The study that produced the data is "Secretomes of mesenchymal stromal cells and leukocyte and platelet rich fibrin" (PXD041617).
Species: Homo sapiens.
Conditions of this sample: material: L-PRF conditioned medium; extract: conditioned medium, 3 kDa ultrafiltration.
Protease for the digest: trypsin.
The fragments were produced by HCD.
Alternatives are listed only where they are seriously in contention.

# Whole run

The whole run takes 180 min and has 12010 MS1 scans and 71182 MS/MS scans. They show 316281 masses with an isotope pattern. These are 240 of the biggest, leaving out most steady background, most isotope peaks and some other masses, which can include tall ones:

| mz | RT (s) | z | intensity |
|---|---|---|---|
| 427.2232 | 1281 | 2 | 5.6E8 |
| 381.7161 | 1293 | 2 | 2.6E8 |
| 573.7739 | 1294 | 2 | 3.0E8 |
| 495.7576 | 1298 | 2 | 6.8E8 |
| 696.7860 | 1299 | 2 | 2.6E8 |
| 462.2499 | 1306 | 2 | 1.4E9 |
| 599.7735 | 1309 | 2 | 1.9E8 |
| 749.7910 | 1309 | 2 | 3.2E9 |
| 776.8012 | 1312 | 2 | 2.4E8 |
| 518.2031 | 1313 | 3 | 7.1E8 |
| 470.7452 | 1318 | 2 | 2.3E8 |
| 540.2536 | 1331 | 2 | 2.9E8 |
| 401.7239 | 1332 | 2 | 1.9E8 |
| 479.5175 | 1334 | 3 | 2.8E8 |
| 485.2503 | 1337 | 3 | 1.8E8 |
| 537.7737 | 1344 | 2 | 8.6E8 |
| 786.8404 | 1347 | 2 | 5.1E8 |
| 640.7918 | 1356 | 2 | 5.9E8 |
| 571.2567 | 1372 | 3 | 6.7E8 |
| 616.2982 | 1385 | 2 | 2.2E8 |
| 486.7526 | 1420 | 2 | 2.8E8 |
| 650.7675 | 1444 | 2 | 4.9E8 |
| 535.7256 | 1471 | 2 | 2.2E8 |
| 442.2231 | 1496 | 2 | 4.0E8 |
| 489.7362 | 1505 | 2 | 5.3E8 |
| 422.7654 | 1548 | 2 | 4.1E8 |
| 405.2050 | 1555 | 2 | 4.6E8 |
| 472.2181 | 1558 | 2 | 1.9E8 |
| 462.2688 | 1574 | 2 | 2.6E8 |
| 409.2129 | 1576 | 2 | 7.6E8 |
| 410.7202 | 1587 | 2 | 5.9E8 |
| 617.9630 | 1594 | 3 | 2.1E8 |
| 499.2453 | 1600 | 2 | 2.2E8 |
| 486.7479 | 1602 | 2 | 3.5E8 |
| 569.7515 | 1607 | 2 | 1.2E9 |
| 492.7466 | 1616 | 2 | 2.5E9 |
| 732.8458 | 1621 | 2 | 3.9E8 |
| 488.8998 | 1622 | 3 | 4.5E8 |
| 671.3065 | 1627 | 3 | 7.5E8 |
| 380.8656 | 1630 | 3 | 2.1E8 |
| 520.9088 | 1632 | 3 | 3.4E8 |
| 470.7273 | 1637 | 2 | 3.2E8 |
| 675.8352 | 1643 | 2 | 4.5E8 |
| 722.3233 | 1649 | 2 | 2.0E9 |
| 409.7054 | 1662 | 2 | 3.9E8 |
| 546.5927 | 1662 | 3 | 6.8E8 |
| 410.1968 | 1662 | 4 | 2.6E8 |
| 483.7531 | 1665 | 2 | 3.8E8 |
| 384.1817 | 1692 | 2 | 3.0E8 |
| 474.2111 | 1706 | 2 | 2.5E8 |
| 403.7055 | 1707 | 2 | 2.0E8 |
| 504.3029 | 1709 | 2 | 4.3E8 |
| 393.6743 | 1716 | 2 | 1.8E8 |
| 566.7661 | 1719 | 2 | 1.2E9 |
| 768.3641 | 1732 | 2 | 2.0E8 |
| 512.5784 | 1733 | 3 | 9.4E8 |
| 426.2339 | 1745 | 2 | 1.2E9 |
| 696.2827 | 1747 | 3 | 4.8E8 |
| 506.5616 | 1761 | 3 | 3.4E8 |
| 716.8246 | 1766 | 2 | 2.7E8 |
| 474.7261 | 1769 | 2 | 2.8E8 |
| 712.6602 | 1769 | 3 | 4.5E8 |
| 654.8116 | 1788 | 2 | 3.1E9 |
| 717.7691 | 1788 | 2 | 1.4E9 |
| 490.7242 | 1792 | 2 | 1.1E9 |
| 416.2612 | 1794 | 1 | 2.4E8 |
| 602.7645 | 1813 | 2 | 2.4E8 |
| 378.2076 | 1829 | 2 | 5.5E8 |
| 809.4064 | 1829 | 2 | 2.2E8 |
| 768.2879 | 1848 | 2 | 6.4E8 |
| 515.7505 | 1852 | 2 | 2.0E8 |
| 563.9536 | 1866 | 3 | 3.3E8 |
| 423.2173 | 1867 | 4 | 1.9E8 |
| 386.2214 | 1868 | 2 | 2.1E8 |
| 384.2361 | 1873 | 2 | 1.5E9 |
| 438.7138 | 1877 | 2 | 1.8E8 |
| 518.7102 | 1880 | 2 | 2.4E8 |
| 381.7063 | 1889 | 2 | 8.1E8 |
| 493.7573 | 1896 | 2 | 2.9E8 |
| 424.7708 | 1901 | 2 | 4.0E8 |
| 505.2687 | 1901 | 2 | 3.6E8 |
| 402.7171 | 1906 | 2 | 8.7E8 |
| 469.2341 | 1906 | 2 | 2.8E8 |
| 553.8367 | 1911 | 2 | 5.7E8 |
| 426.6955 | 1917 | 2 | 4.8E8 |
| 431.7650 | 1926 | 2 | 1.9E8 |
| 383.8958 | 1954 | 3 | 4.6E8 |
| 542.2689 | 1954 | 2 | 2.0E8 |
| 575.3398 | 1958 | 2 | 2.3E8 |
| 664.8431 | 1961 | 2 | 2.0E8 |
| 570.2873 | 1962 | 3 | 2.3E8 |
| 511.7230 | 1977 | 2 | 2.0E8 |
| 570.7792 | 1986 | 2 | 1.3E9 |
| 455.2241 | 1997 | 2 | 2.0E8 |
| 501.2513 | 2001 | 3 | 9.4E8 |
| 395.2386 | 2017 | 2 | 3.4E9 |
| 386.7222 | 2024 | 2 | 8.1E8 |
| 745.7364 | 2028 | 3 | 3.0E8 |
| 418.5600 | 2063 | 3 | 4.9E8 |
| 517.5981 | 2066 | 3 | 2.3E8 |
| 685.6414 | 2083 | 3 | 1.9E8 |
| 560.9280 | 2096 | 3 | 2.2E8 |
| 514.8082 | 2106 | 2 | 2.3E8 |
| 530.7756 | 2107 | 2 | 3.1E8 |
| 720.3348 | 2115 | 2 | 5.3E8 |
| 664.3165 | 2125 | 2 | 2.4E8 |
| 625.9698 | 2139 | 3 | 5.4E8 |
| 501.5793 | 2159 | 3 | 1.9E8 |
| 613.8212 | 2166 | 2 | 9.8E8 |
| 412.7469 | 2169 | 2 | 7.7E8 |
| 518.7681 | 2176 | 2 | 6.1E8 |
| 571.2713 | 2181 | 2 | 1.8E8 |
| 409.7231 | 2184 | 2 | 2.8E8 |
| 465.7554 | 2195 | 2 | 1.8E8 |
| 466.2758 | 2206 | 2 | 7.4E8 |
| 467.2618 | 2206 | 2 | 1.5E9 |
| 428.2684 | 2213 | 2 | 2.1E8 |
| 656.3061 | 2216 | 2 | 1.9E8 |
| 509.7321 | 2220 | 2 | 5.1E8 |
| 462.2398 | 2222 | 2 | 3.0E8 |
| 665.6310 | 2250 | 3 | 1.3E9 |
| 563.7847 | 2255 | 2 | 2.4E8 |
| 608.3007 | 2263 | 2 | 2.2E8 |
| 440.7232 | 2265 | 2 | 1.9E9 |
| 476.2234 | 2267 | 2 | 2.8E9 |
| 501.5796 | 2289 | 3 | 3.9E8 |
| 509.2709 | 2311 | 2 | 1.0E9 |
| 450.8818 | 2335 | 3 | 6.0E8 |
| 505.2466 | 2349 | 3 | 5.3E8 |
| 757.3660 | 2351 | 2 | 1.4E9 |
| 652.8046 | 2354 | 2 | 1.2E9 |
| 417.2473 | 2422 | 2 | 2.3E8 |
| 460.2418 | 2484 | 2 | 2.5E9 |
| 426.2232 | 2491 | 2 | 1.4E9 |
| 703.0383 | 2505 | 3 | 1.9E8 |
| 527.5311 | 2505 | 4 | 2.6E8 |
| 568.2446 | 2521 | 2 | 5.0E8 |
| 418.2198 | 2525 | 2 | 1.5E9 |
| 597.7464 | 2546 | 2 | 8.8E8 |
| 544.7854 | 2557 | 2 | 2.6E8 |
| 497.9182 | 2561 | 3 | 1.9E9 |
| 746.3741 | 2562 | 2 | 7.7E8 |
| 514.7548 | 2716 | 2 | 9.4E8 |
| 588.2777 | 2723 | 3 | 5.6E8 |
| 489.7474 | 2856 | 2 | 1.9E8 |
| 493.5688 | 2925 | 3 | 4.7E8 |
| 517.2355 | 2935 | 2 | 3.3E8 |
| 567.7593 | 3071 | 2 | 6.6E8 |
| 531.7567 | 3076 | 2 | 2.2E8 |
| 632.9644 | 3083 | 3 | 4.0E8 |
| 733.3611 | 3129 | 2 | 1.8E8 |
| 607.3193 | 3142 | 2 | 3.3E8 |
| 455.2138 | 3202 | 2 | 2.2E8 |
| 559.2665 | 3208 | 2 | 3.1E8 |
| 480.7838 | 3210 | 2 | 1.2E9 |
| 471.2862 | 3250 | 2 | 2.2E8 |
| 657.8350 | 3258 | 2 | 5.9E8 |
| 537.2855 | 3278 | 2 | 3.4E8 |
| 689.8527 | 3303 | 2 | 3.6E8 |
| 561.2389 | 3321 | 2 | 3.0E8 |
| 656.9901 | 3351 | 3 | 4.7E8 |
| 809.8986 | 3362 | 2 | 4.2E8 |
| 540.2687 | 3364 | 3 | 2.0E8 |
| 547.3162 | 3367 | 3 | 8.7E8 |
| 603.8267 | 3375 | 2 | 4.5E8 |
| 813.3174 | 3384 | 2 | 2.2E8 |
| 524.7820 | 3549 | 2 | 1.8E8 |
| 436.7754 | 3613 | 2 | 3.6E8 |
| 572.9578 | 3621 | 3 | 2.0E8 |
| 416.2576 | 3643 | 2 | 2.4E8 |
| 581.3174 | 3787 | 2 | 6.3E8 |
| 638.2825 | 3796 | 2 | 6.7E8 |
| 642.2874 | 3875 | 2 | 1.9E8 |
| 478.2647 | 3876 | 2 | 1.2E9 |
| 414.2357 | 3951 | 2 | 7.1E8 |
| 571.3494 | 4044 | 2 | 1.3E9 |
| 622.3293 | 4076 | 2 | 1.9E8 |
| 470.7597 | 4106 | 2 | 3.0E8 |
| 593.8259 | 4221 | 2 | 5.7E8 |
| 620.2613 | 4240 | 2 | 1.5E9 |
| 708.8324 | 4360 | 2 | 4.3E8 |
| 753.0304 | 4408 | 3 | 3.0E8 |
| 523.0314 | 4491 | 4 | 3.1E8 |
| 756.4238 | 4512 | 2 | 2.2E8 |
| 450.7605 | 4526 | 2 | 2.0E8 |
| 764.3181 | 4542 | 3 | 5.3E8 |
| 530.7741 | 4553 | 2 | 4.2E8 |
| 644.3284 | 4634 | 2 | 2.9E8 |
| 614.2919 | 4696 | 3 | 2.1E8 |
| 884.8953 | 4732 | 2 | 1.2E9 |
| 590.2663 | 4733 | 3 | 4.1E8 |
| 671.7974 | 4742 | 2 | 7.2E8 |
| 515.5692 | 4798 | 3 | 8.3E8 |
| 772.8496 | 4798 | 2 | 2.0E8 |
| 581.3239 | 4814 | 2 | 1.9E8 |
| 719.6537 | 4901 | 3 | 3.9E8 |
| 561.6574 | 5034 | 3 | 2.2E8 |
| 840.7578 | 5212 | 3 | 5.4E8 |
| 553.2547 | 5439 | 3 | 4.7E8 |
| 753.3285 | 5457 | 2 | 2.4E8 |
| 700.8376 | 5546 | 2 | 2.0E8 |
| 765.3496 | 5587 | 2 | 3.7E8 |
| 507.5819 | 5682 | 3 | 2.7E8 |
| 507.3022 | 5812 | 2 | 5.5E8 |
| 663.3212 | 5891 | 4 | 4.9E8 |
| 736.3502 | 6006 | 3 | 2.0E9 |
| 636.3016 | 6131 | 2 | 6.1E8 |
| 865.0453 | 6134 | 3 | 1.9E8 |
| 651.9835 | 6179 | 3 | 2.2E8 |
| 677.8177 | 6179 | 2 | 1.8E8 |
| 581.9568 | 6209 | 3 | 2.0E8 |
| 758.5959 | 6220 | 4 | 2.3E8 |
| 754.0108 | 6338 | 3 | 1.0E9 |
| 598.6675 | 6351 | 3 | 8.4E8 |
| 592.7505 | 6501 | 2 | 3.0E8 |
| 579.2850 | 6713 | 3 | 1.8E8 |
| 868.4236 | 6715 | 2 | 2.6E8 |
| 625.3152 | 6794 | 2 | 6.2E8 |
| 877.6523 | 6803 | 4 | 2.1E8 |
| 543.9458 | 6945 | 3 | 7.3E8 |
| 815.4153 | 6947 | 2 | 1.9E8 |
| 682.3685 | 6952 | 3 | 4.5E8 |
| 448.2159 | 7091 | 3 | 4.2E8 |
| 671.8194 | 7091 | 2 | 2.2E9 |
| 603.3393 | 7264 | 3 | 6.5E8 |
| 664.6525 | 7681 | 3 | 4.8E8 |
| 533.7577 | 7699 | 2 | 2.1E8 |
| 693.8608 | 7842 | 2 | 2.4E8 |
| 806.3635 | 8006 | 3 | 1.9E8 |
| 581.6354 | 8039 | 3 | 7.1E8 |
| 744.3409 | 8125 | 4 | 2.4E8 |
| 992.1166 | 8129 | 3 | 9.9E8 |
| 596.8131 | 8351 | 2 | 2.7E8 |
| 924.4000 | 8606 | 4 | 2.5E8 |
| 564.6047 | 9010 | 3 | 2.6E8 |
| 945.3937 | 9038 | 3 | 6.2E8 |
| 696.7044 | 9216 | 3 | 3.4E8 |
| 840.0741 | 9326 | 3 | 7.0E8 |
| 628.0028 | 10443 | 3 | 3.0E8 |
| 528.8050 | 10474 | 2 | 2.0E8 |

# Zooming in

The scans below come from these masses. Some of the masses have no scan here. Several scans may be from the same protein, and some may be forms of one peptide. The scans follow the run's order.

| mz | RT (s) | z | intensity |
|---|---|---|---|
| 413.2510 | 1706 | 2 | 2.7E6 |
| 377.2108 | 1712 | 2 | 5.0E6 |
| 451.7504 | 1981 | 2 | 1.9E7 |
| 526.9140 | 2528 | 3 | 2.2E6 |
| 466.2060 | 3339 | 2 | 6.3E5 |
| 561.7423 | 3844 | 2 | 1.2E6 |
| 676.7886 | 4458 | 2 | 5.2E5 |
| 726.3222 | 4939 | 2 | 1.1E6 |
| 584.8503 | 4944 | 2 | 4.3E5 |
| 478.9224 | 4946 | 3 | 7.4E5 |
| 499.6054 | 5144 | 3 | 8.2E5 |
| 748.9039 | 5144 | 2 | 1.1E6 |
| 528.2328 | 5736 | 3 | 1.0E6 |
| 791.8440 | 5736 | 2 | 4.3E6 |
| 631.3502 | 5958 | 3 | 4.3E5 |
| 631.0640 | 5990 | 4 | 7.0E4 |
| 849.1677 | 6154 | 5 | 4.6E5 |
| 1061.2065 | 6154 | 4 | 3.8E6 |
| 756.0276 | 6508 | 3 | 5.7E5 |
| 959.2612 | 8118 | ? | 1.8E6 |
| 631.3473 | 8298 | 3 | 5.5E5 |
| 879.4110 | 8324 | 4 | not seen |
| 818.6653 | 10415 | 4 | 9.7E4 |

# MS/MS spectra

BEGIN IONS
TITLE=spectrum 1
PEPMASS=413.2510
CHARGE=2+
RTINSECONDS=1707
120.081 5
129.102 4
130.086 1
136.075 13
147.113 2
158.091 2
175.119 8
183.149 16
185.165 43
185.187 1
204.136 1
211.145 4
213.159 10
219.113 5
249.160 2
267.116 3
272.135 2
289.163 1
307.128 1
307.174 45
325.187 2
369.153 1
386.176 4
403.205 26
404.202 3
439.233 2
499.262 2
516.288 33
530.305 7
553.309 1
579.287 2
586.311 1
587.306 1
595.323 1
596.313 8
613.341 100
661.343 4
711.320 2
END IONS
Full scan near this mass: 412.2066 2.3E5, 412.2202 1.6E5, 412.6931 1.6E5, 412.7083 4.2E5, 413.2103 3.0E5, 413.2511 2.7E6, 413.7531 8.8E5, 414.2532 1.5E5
Assignment: IVPLNNR
Probability: 99%
Runners-up: none found
Labelled peaks:
613.341  y5
307.174  y5^2+
185.165  a2
516.288  y4
403.205  y3
183.149  internal PL-28
213.159  b2
175.119  y1
596.313  y5-17
386.176  y3-17
211.145  internal PL
325.187  internal PLN
499.262  y4-17
439.233  internal PLNN
272.135  y2-17
158.091  y1-17
289.163  y2

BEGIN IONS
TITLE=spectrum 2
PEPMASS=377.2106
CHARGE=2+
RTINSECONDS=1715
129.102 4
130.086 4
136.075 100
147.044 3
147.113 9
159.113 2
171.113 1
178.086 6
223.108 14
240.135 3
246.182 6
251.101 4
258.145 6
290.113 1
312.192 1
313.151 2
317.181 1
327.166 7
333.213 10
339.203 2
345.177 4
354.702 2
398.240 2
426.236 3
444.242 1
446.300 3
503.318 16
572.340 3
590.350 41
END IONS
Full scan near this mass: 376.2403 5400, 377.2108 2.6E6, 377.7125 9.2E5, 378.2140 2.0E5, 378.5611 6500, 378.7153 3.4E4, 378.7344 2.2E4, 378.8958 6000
Assignment: YGSLSVK
Probability: 85%
Runners-up: YSGLSVK 10%
Labelled peaks, taking the likeliest candidate:
136.075  imm. Y
590.350  y6
333.213  y3
147.113  y1
258.145  internal GSL
246.182  y2
129.102  y1-18
130.086  y1-17
345.177  internal GSLS
572.340  y6-18
240.135  internal GSL-18
446.300  y4
290.113  b3-18

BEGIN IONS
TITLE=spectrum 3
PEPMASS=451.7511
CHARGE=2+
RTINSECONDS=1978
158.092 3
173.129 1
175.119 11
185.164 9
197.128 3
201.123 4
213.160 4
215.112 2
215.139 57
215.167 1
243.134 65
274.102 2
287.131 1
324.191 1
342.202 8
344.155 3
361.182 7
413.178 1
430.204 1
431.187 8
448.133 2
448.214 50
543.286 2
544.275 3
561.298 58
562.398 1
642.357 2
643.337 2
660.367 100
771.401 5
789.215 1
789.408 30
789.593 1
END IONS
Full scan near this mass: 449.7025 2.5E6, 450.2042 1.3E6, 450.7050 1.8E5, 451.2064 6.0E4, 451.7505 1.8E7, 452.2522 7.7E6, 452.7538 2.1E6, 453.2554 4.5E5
Assignment: IEVEGVTR
Probability: 85%
Runners-up: none found
Labelled peaks:
660.367  y6
243.134  b2
561.298  y5
215.139  a2
789.408  y7
175.119  y1
342.202  b3
771.401  y7-18
201.123  internal VT
544.275  y5-17
158.092  y1-17
643.337  y6-17
543.286  y5-18
642.357  y6-18
173.129  internal VT-28
324.191  b3-18

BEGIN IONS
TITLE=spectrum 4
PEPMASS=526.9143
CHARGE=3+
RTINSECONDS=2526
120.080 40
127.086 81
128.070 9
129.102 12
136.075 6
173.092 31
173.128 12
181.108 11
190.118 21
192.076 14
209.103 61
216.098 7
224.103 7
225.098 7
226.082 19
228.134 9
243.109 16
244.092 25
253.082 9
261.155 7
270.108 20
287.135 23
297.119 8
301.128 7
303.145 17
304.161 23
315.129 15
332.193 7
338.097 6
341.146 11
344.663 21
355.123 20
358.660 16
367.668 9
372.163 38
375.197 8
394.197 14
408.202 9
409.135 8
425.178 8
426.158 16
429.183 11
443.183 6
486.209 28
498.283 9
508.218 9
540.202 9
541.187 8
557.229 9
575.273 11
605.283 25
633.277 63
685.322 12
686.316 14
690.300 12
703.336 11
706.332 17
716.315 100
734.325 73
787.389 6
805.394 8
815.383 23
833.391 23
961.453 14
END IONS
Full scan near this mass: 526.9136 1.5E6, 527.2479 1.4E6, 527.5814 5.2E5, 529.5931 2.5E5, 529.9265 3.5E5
Assignment: no confident match

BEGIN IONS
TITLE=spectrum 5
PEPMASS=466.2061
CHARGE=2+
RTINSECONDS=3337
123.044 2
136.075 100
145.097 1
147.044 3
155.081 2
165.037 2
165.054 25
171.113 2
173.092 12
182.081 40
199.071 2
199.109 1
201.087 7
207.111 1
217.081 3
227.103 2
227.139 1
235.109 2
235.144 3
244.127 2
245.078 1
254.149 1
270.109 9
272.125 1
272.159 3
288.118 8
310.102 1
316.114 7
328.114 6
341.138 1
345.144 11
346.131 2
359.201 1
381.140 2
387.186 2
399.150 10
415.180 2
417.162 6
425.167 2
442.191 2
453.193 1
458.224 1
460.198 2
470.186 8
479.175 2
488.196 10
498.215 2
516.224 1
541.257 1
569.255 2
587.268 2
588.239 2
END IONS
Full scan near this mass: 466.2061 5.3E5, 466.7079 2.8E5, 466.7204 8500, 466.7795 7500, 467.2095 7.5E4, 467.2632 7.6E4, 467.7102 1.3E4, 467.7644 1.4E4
Assignment: AEDTAVYY
Probability: 99%
Runners-up: none found
Labelled peaks:
136.075  imm. Y
182.081  y1
173.092  a2
345.144  y2
488.196  b5
399.150  b4-18
470.186  b5-18
288.118  a3
201.087  b2
316.114  b3
417.162  b4
217.081  internal DT
272.159  internal TAV
171.113  internal AV
387.186  internal DTAV
587.268  b6
199.071  internal DT-18
569.255  b6-18
245.078  internal ED
254.149  internal TAV-18

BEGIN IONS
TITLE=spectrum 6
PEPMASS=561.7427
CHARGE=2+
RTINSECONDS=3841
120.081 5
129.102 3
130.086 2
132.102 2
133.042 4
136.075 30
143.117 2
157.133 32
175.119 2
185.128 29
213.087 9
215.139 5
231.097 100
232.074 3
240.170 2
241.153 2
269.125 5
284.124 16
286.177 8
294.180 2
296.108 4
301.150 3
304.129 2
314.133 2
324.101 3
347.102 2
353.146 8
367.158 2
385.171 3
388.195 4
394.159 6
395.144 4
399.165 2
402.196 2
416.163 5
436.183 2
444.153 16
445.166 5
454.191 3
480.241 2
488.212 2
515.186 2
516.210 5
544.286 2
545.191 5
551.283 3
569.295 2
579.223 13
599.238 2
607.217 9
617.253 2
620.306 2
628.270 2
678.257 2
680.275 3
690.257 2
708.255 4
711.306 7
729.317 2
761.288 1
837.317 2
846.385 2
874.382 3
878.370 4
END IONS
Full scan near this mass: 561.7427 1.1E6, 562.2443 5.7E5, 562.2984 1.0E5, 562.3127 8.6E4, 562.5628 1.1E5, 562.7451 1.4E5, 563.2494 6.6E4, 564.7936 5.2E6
Assignment: ALTPDAC(+57.02)YPD
Probability: 98%
Runners-up: none found
Labelled peaks:
231.097  y2
157.133  a2
136.075  imm. Y
185.128  b2
444.153  internal PDAC(+57.02)
284.124  internal PDA
607.217  y5-18
213.087  y2-18
286.177  b3
711.306  b7-18
394.159  y3
215.139  internal LT
133.042  imm. C(cam)
296.108  internal C(+57.02)Y-28
874.382  b8-18
232.074  internal AC(+57.02)
551.283  b6-18
324.101  internal C(+57.02)Y
385.171  internal TPDA
347.102  internal DAC(+57.02)
729.317  b7
480.241  b5-18
837.317  y7
314.133  internal TPD
569.295  b6

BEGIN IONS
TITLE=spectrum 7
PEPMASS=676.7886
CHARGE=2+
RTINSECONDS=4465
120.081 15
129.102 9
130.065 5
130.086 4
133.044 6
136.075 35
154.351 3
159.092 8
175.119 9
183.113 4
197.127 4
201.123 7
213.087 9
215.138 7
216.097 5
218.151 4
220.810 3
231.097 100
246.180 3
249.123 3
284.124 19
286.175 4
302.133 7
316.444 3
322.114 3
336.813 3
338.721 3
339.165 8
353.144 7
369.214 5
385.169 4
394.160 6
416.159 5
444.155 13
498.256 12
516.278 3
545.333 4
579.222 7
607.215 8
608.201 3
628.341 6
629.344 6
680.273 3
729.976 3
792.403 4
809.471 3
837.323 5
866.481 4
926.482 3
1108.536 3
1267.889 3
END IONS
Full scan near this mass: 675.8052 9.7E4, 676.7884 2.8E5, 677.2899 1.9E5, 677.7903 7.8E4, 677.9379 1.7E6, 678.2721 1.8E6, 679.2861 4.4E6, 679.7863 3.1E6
Assignment: ETALTPDAC(+57.02)YPD
Probability: 65%
Runners-up: none found
Labelled peaks:
231.097  b2
136.075  imm. Y
284.124  b3-18
444.155  internal PDAC(+57.02)
498.256  b5-18
213.087  b2-18
607.215  y5-18
215.138  internal LT
302.133  b3
394.160  y3
133.044  imm. C(cam)
837.323  y7
197.127  internal LT-18
286.175  internal TAL
385.169  internal TPDA

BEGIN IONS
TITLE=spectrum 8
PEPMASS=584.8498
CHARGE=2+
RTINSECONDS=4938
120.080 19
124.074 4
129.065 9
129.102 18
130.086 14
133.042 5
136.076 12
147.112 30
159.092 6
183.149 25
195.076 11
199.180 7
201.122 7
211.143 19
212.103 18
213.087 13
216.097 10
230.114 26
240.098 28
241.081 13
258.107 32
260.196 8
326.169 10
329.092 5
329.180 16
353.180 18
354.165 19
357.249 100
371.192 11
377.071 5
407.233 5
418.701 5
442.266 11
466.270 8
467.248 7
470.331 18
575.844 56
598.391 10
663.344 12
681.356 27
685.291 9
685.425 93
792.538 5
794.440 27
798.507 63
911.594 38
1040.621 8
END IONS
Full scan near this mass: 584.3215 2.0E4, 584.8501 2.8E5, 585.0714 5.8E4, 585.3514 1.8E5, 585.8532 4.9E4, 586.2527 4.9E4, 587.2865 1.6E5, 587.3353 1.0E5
Assignment: QEILSQLPIK
Probability: 99%
Runners-up: none found
Labelled peaks:
357.249  y3
685.425  y6
798.507  y7
575.844  precursor-18^2+
911.594  y8
258.107  b2
147.112  y1
240.098  b2-18
681.356  b6-18
794.440  b7-18
230.114  a2
183.149  internal LP-28
211.143  internal LP
354.165  b3-17
470.331  y4
353.180  b3-18
129.102  y1-18
329.180  internal LSQ
130.086  y1-17
241.081  b2-17
371.192  b3
442.266  internal ILSQ
598.391  y5
216.097  internal SQ
466.270  b4-18
260.196  y2
1040.621  y9
201.122  internal LS
467.248  b4-17

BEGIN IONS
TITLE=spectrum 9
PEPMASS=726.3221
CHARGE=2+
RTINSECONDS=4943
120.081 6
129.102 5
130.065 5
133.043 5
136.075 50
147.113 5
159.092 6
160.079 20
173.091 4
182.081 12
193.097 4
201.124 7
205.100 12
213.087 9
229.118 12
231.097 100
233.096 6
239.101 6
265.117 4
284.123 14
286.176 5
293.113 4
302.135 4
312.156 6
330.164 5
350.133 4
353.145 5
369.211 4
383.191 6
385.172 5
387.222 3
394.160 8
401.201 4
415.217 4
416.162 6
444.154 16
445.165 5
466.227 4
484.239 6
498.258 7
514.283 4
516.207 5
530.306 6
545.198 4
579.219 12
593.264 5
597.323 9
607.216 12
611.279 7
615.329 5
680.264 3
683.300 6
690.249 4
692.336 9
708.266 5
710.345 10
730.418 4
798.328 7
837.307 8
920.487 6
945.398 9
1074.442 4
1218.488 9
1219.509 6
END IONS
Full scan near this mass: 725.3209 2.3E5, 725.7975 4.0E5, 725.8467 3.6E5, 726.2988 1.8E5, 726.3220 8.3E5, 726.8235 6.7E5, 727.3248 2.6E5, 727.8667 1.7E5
Against scan 6, this peptide measures about 329.16 Da heavier. Shared peaks include that scan's y2, y3 and y7. Shifted by that mass: that scan's b2 to 514.283 (b5 here), b3 to 615.329 (b6 here).
Assignment: VETALTPDAC(+57.02)YPD
Probability: 99%
Runners-up: none found
Labelled peaks:
231.097  y2
136.075  imm. Y
444.154  internal PDAC(+57.02)
284.123  internal PDA
607.216  y5-18
229.118  b2
213.087  y2-18
597.323  b6-18
394.160  y3
837.307  y7
201.124  a2
312.156  b3-18
383.191  b4-18
385.172  internal TPDA
286.176  internal TAL
330.164  b3
133.043  imm. C(cam)
615.329  b6
401.201  b4
302.135  internal ETA
514.283  b5
173.091  internal TA
415.217  internal ETAL
387.222  internal TALT

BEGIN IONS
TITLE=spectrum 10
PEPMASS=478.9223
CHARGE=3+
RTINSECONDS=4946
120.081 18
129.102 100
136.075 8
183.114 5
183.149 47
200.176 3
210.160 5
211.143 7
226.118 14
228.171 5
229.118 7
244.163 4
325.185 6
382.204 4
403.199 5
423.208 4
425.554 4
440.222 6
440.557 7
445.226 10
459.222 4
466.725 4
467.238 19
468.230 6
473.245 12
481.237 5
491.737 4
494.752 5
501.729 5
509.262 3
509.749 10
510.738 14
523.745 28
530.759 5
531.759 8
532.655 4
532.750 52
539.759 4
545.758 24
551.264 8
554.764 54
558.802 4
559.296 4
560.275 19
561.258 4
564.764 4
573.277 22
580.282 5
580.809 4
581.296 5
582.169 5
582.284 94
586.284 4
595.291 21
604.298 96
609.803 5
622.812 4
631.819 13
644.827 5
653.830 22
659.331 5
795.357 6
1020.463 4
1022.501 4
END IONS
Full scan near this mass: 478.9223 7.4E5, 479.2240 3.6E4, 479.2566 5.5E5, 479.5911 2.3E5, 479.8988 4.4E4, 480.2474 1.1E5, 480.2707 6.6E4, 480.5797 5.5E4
Assignment: no reliable match

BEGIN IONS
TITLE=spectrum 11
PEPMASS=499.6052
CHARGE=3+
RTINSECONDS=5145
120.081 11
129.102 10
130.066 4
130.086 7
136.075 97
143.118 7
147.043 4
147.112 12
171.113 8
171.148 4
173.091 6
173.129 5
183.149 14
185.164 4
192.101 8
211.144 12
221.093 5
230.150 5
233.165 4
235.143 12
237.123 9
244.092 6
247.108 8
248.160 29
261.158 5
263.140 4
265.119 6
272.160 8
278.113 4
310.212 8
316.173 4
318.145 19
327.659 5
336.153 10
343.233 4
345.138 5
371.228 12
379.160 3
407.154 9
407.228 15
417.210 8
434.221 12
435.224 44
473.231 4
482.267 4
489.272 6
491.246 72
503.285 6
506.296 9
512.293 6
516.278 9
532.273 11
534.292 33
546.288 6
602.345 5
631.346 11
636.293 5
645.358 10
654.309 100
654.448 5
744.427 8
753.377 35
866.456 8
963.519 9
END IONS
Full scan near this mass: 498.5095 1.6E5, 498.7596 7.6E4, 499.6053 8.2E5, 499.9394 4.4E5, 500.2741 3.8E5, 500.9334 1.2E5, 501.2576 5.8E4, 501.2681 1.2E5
Assignment: YTAVVPLVYGGETK
Probability: 99%
Runners-up: none found
Labelled peaks:
654.309  y6
136.075  imm. Y
491.246  y5
435.224  b4
753.377  y7
534.292  b5
248.160  y2
318.145  b3-18
407.228  a4
183.149  internal PL-28
434.221  y4
371.228  internal TAVV
147.112  y1
235.143  internal VY-28
211.144  internal PL
631.346  b6
129.102  y1-18
336.153  b3
516.278  b5-18
506.296  a5
963.519  y9
407.154  internal YGGE
237.123  a2
171.113  internal AV
272.160  internal TAV
744.427  b7
417.210  b4-18
310.212  internal VPL
866.456  y8
247.108  b2-18
130.086  y1-17
143.118  internal AV-28
173.091  internal TA
265.119  b2
244.092  internal GGE
221.093  internal YG
327.659  y6^2+
230.150  y2-18
636.293  y6-18
345.138  internal GGET
473.231  y5-18
263.140  internal VY
278.113  internal YGG
482.267  y9^2+

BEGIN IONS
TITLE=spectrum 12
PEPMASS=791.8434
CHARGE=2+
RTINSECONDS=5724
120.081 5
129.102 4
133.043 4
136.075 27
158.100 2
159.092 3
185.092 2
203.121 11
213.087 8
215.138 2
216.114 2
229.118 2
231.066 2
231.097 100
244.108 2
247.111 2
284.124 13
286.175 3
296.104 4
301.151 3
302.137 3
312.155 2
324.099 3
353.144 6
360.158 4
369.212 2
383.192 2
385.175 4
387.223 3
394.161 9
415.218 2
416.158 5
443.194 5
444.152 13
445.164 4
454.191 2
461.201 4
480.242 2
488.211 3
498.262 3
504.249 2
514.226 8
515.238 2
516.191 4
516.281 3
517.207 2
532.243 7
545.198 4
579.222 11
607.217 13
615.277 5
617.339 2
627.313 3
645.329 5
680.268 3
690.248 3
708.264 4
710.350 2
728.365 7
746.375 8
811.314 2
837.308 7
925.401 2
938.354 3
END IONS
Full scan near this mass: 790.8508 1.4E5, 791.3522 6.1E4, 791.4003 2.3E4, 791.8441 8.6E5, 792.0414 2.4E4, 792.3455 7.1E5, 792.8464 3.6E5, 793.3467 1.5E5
Against scan 9, the neutral mass is about 131.04 Da heavier. The peaks in common include that scan's y2, y3 and y7. Shifted by that mass: that scan's b2 to 360.158 (b3 here), b3 to 461.201 (b4 here), b4 to 532.243 (b5 here), b5 to 645.329 (b6 here), b6 to 746.375 (b7 here).
Assignment: MVETALTPDAC(+57.02)YPD
Probability: 99%
Runners-up: none found
Labelled peaks:
231.097  y2
136.075  imm. Y
284.124  internal PDA
444.152  internal PDAC(+57.02)
607.217  y5-18
203.121  a2
394.161  y3
746.375  b7
213.087  y2-18
728.365  b7-18
532.243  b5
837.308  y7
645.329  b6
443.194  b4-18
461.201  b4
133.043  imm. C(cam)
360.158  b3
296.104  internal C(+57.02)Y-28
387.223  internal TALT
286.175  internal TAL
627.313  b6-18
938.354  y8
324.099  internal C(+57.02)Y
215.138  internal LT
415.218  internal ETAL
504.249  a5
229.118  internal VE

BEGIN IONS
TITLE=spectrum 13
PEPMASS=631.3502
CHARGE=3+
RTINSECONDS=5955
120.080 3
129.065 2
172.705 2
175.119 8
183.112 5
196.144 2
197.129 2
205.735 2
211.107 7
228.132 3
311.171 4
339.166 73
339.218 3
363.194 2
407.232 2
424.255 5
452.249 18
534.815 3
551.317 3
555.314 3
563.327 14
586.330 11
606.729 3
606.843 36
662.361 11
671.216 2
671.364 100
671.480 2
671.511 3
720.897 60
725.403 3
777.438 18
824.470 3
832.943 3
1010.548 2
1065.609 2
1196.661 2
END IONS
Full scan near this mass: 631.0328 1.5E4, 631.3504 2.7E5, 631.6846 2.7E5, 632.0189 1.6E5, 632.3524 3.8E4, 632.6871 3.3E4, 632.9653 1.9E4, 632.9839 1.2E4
Assignment: (-18.01)-EVQLVETGGGLIQPGGSLR
Probability: 40%
Runners-up: none found
Labelled peaks:
671.364  y14^2+
339.166  b3
720.897  y15^2+
606.843  y13^2+
777.438  y16^2+
452.249  b4
662.361  b6-18
586.330  y6
175.119  y1
211.107  b2
183.112  a2
424.255  a4
311.171  a3
832.943  y17-17^2+
551.317  b5
228.132  internal VQ

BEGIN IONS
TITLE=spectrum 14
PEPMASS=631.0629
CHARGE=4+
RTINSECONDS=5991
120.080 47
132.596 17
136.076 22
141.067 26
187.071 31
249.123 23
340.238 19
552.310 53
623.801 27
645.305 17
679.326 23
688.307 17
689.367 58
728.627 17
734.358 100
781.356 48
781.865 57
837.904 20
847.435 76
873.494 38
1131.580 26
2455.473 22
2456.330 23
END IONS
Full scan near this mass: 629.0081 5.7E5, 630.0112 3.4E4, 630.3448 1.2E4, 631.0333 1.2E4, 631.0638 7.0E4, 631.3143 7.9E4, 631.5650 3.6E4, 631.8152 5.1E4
Assignment: NHPQVSALLGEEDEEALHYLTR
Probability: 90%
Runners-up: none found
Labelled peaks:
734.358  b7
847.435  b8
689.367  y5
781.865  y13^2+ iso1
552.310  y4
781.356  y13^2+
873.494  y7
187.071  internal GE
623.801  y10^2+
1131.580  y9
679.326  y11-18^2+
136.076  imm. Y
837.904  y14^2+
645.305  b6-18

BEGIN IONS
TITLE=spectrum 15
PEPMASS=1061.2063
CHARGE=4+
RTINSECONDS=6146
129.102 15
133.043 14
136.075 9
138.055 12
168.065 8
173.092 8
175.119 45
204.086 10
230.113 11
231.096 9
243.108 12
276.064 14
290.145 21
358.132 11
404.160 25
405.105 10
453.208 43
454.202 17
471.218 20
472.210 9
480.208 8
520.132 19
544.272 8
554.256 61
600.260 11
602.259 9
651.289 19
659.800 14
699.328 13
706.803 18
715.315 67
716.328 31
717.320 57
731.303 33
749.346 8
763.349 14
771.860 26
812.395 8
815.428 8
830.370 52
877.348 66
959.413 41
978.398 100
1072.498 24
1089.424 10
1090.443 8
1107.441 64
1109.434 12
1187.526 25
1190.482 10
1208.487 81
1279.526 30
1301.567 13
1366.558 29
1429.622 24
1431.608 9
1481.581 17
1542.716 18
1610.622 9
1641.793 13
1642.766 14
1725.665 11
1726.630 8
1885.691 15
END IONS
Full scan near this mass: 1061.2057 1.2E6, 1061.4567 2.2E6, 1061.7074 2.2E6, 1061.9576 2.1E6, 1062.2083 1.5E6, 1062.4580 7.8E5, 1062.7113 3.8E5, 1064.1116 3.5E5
Assignment: KC(+57.02)DPTEVELDNQIVTATQSNIC(+57.02)DEDSATETC(+57.02)YTYDR
Probability: 99%
Runners-up: none found
Labelled peaks:
978.398  y7
1208.487  y9
715.315  b12^2+
877.348  y6
1107.441  y8
554.256  y4
717.320  y5
830.370  b7
175.119  y1
453.208  y3
959.413  b8
731.303  b6
1279.526  y10
1366.558  y11
771.860  b13^2+
404.160  b3
1187.526  b10
1429.622  b12
1072.498  b9
290.145  y2
471.218  internal LDNQ
651.289  b11^2+
520.132  internal C(+57.02)DED
1542.716  b13
706.803  b12-17^2+
1481.581  y12
1885.691  y15
276.064  internal C(+57.02)D
133.043  imm. C(cam)
763.349  b13-17^2+
1301.567  b11
1641.793  b14
243.108  internal NQ
1725.665  y14
230.113  internal TQ
405.105  internal C(+57.02)DE
1190.482  y9-18
1089.424  y8-18
231.096  internal TE
602.259  b5
1610.622  y13
136.075  imm. Y
480.208  b8^2+
173.092  internal TA
812.395  b14-18^2+

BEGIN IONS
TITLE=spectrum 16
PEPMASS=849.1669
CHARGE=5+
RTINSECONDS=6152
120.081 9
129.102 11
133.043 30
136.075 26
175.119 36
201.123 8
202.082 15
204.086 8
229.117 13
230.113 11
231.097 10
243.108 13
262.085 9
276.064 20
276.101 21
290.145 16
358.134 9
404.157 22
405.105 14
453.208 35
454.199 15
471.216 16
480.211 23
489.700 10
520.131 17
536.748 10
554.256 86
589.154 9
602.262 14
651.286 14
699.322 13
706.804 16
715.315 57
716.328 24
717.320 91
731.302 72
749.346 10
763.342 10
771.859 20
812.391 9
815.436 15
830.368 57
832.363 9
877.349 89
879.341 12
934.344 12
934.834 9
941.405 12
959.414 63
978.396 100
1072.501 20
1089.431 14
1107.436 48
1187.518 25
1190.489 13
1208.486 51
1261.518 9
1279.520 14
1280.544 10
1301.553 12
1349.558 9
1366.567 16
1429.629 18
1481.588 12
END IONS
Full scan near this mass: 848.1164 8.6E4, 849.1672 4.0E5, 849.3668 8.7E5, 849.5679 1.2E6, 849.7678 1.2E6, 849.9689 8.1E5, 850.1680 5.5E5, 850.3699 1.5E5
The same neutral mass as scan 15, in a different charge state and at about the same time. Shared peaks include scan 15's y5, y6, y7, y8, y9, y10, y11 and y12.
Assignment: KC(+57.02)DPTEVELDNQIVTATQSNIC(+57.02)DEDSATETC(+57.02)YTYDR
Probability: 99%
Runners-up: none found
Labelled peaks:
978.396  y7
717.320  y5
877.349  y6
554.256  y4
731.302  b6
959.414  b8
715.315  b12^2+
830.368  b7
1208.486  y9
1107.436  y8
175.119  y1
453.208  y3
133.043  imm. C(cam)
136.075  imm. Y
1187.518  b10
480.211  b8^2+
404.157  b3
771.859  b13^2+
1072.501  b9
276.064  internal C(+57.02)D
1429.629  b12
520.131  internal C(+57.02)DED
706.804  b12-17^2+
290.145  y2
471.216  internal LDNQ
1366.567  y11
202.082  internal SN
651.286  b11^2+
602.262  b5
1279.520  y10
1089.431  y8-18
405.105  internal C(+57.02)DE
229.117  internal EV
1190.489  y9-18
243.108  internal NQ
941.405  b8-18
1481.588  y12
1301.553  b11
934.344  y15-18^2+
230.113  internal TQ
536.748  b9^2+
231.097  internal TE
763.342  b13-17^2+
489.700  y7^2+
812.391  b14-18^2+
358.134  internal DNQ
934.834  y15-17^2+
262.085  internal TC(+57.02)
1261.518  y10-18
201.123  internal VT

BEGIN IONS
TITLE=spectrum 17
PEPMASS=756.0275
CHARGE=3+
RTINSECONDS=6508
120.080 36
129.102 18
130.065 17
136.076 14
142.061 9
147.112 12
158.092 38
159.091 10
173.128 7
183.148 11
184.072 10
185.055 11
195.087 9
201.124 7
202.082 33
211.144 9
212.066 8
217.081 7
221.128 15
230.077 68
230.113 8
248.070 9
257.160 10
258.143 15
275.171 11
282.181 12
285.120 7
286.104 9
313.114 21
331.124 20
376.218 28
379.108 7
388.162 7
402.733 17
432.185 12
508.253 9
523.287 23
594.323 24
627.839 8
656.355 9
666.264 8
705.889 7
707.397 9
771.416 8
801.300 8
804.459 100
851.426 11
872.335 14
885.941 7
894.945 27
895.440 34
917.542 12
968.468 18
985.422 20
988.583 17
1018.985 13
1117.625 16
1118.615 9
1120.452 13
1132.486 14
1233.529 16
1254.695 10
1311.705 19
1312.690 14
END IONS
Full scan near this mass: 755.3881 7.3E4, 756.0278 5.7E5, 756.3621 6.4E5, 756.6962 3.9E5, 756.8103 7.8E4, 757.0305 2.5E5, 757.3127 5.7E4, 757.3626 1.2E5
Assignment: (+43.01)-GETFSC(+57.02)MVGHEALPLAFTQK
Probability: 85%
Runners-up: none found
Labelled peaks:
804.459  y7
230.077  b2
120.080  imm. F
895.440  y16^2+ iso1
202.082  a2
376.218  y3
894.945  y16^2+
594.323  y5
523.287  y4
313.114  b3-18
331.124  b3
1311.705  y12
129.102  y1-18
968.468  y17^2+
402.733  y7^2+
988.583  y9
1117.625  y10
258.143  y2-17
282.181  internal ALP
147.112  y1
917.542  y8
275.171  y2
183.148  internal LP-28
851.426  y15^2+
257.160  y2-18
248.070  internal SC(+57.02)
656.355  y12^2+
195.087  internal GH
211.144  internal LP
230.113  internal TQ
666.264  b12-18^2+
212.066  b2-18
627.839  y11^2+
771.416  y14^2+
885.941  y16-18^2+
705.889  y13^2+
379.108  internal SC(+57.02)M

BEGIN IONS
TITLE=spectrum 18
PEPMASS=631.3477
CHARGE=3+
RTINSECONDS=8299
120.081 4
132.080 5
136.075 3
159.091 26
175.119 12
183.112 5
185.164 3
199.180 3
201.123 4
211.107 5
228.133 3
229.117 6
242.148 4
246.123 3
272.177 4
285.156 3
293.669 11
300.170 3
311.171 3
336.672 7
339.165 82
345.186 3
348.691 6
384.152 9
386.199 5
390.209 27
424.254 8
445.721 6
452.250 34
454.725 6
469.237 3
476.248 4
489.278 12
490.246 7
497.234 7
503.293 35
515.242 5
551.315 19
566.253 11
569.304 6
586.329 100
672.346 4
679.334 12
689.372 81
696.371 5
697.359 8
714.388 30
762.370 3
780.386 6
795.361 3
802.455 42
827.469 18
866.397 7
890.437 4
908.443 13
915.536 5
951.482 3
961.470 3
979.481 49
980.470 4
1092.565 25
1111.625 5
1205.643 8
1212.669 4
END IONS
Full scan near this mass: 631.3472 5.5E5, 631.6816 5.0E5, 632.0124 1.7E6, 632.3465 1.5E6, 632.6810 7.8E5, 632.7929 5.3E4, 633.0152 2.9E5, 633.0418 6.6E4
Assignment: (-18.01)-EVQLVETGGGLIQPGGSLR
Probability: 70%
Runners-up: none found
Labelled peaks:
586.329  y6
339.165  b3
452.250  b4
714.388  y7
551.315  b5
827.469  y8
175.119  y1
489.278  y5
293.669  y6^2+
697.359  y7-17
424.254  a4
348.691  y7-18^2+
569.304  y6-17
229.117  internal VE
1111.625  y12
211.107  b2
183.112  a2
696.371  y7-18
201.123  internal SL
242.148  internal QL
1212.669  y13
285.156  y6-17^2+
228.133  internal VQ
311.171  a3

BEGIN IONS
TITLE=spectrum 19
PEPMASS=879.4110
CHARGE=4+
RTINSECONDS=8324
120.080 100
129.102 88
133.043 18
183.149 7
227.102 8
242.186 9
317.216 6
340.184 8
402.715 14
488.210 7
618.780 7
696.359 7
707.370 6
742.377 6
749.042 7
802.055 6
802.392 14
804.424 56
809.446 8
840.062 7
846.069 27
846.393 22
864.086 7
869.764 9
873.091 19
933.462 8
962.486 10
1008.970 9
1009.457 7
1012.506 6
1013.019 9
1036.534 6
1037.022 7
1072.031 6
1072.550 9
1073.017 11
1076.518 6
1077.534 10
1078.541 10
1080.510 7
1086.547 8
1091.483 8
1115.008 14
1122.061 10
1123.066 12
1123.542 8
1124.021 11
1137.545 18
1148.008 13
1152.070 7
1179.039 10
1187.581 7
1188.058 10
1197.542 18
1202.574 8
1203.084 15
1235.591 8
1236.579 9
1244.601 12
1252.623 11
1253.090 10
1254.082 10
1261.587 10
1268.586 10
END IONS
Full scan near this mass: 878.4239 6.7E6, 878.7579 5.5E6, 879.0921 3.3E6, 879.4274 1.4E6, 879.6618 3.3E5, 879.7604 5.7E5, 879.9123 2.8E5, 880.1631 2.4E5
Assignment: GVFSGLRNMNC(+57.02)IEMGGNPLENSGFEPGAFDGLK
Probability: 90%
Runners-up: none found
Labelled peaks:
120.080  imm. F
129.102  a2
804.424  y8
133.043  imm. C(cam)
1137.545  y11
402.715  y8^2+
962.486  b9
242.186  y2-18
340.184  internal PLE
933.462  y9
488.210  internal PGAFD
618.780  b11^2+
317.216  y3
1076.518  b10
707.370  y7

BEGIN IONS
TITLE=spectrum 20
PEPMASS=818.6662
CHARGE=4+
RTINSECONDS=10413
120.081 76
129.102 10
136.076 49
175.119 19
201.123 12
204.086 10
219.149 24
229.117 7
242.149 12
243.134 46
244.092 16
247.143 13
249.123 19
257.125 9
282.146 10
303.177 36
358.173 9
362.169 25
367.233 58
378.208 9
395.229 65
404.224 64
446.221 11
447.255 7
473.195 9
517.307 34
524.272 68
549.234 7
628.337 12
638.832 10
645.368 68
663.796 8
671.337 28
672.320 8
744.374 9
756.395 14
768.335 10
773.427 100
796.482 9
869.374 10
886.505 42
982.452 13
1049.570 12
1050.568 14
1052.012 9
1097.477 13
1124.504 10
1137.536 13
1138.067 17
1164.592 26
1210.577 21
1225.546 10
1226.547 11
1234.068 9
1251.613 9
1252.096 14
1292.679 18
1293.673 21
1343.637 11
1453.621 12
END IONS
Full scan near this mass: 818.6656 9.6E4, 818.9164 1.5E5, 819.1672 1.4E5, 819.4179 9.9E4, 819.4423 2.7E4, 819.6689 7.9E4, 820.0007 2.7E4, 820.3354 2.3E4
Assignment: (-17.03)-QGLLEFVDITATNHTNEIQDYLQQLTGAR
Probability: 90%
Runners-up: none found
Labelled peaks:
773.427  y7
120.081  imm. F
645.368  y6
524.272  b5
395.229  b4
404.224  y4
367.233  a4
136.076  imm. Y
243.134  internal LE
886.505  y8
303.177  y3
517.307  y5
671.337  b6
1164.592  y10
362.169  internal FVD
219.149  internal FV-28
175.119  y1
244.092  internal NE
1050.568  y9 iso1
756.395  y7-17
247.143  internal FV
628.337  y6-17
201.123  internal DI-28
1049.570  y9
242.149  internal IQ
282.146  b3
257.125  internal QQ
1251.613  y22^2+
378.208  b4-17
229.117  internal DI

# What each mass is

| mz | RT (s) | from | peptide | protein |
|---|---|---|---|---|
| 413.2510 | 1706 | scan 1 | IVPLNNR | JCHAIN |
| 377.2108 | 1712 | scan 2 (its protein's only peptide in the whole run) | YGSLSVK | C10orf67 (rests on one peptide) |
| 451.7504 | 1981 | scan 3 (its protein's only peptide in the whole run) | IEVEGVTR | XIRP2 (rests on one peptide) |
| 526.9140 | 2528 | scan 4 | not assigned | - |
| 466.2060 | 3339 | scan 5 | AEDTAVYY | Immunoglobulin alpha-2 heavy chain (P0DOX2) (or a close relative) |
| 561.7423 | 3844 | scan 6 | ALTPDAC(+57.02)YPD | JCHAIN |
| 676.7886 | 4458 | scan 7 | ETALTPDAC(+57.02)YPD (uncertain) | JCHAIN, if the peptide is right |
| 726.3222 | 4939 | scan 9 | VETALTPDAC(+57.02)YPD | JCHAIN |
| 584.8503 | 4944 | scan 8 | QEILSQLPIK | GLRX |
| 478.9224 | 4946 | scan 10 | not assigned | - |
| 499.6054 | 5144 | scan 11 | YTAVVPLVYGGETK | JCHAIN |
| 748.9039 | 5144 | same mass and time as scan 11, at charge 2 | YTAVVPLVYGGETK | JCHAIN |
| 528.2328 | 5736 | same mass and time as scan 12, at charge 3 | MVETALTPDAC(+57.02)YPD | JCHAIN |
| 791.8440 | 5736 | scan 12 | MVETALTPDAC(+57.02)YPD | JCHAIN |
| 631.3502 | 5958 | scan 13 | (-18.01)-EVQLVETGGGLIQPGGSLR (only a guess) | Immunoglobulin alpha-2 heavy chain (P0DOX2) (or a close relative), if the peptide is right |
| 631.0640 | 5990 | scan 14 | NHPQVSALLGEEDEEALHYLTR | SET |
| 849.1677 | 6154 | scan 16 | KC(+57.02)DPTEVELDNQIVTATQSNIC(+57.02)DEDSATETC(+57.02)YTYDR | JCHAIN |
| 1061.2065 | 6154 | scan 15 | KC(+57.02)DPTEVELDNQIVTATQSNIC(+57.02)DEDSATETC(+57.02)YTYDR | JCHAIN |
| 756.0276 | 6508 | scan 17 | (+43.01)-GETFSC(+57.02)MVGHEALPLAFTQK | Immunoglobulin alpha-2 heavy chain (P0DOX2) (or a close relative) |
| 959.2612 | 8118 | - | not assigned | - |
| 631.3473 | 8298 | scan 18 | (-18.01)-EVQLVETGGGLIQPGGSLR (uncertain) | Immunoglobulin alpha-2 heavy chain (P0DOX2) (or a close relative), if the peptide is right |
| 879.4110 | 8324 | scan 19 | GVFSGLRNMNC(+57.02)IEMGGNPLENSGFEPGAFDGLK | BGN |
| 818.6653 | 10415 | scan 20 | (-17.03)-QGLLEFVDITATNHTNEIQDYLQQLTGAR | GLRX |

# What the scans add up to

- Scans 1, 6, 9, 11, 12, 15 and 16: 6 peptides of Immunoglobulin J chain (JCHAIN, P01591). These scans cover residues 63-69, 93-128 and 132-159 of its 159 residues. Scan 7 may belong here too.
- Scans 5 and 17: 2 peptides of Immunoglobulin alpha-2 heavy chain (P0DOX2). These scans cover residues 87-94 and 410-429 of its 455 residues. Each could also come from a close relative. Scans 13 and 18 may belong here too.
- Scans 8 and 20: 2 peptides of Glutaredoxin-1 (GLRX, P35754). These scans cover residues 30-68 of its 106 residues.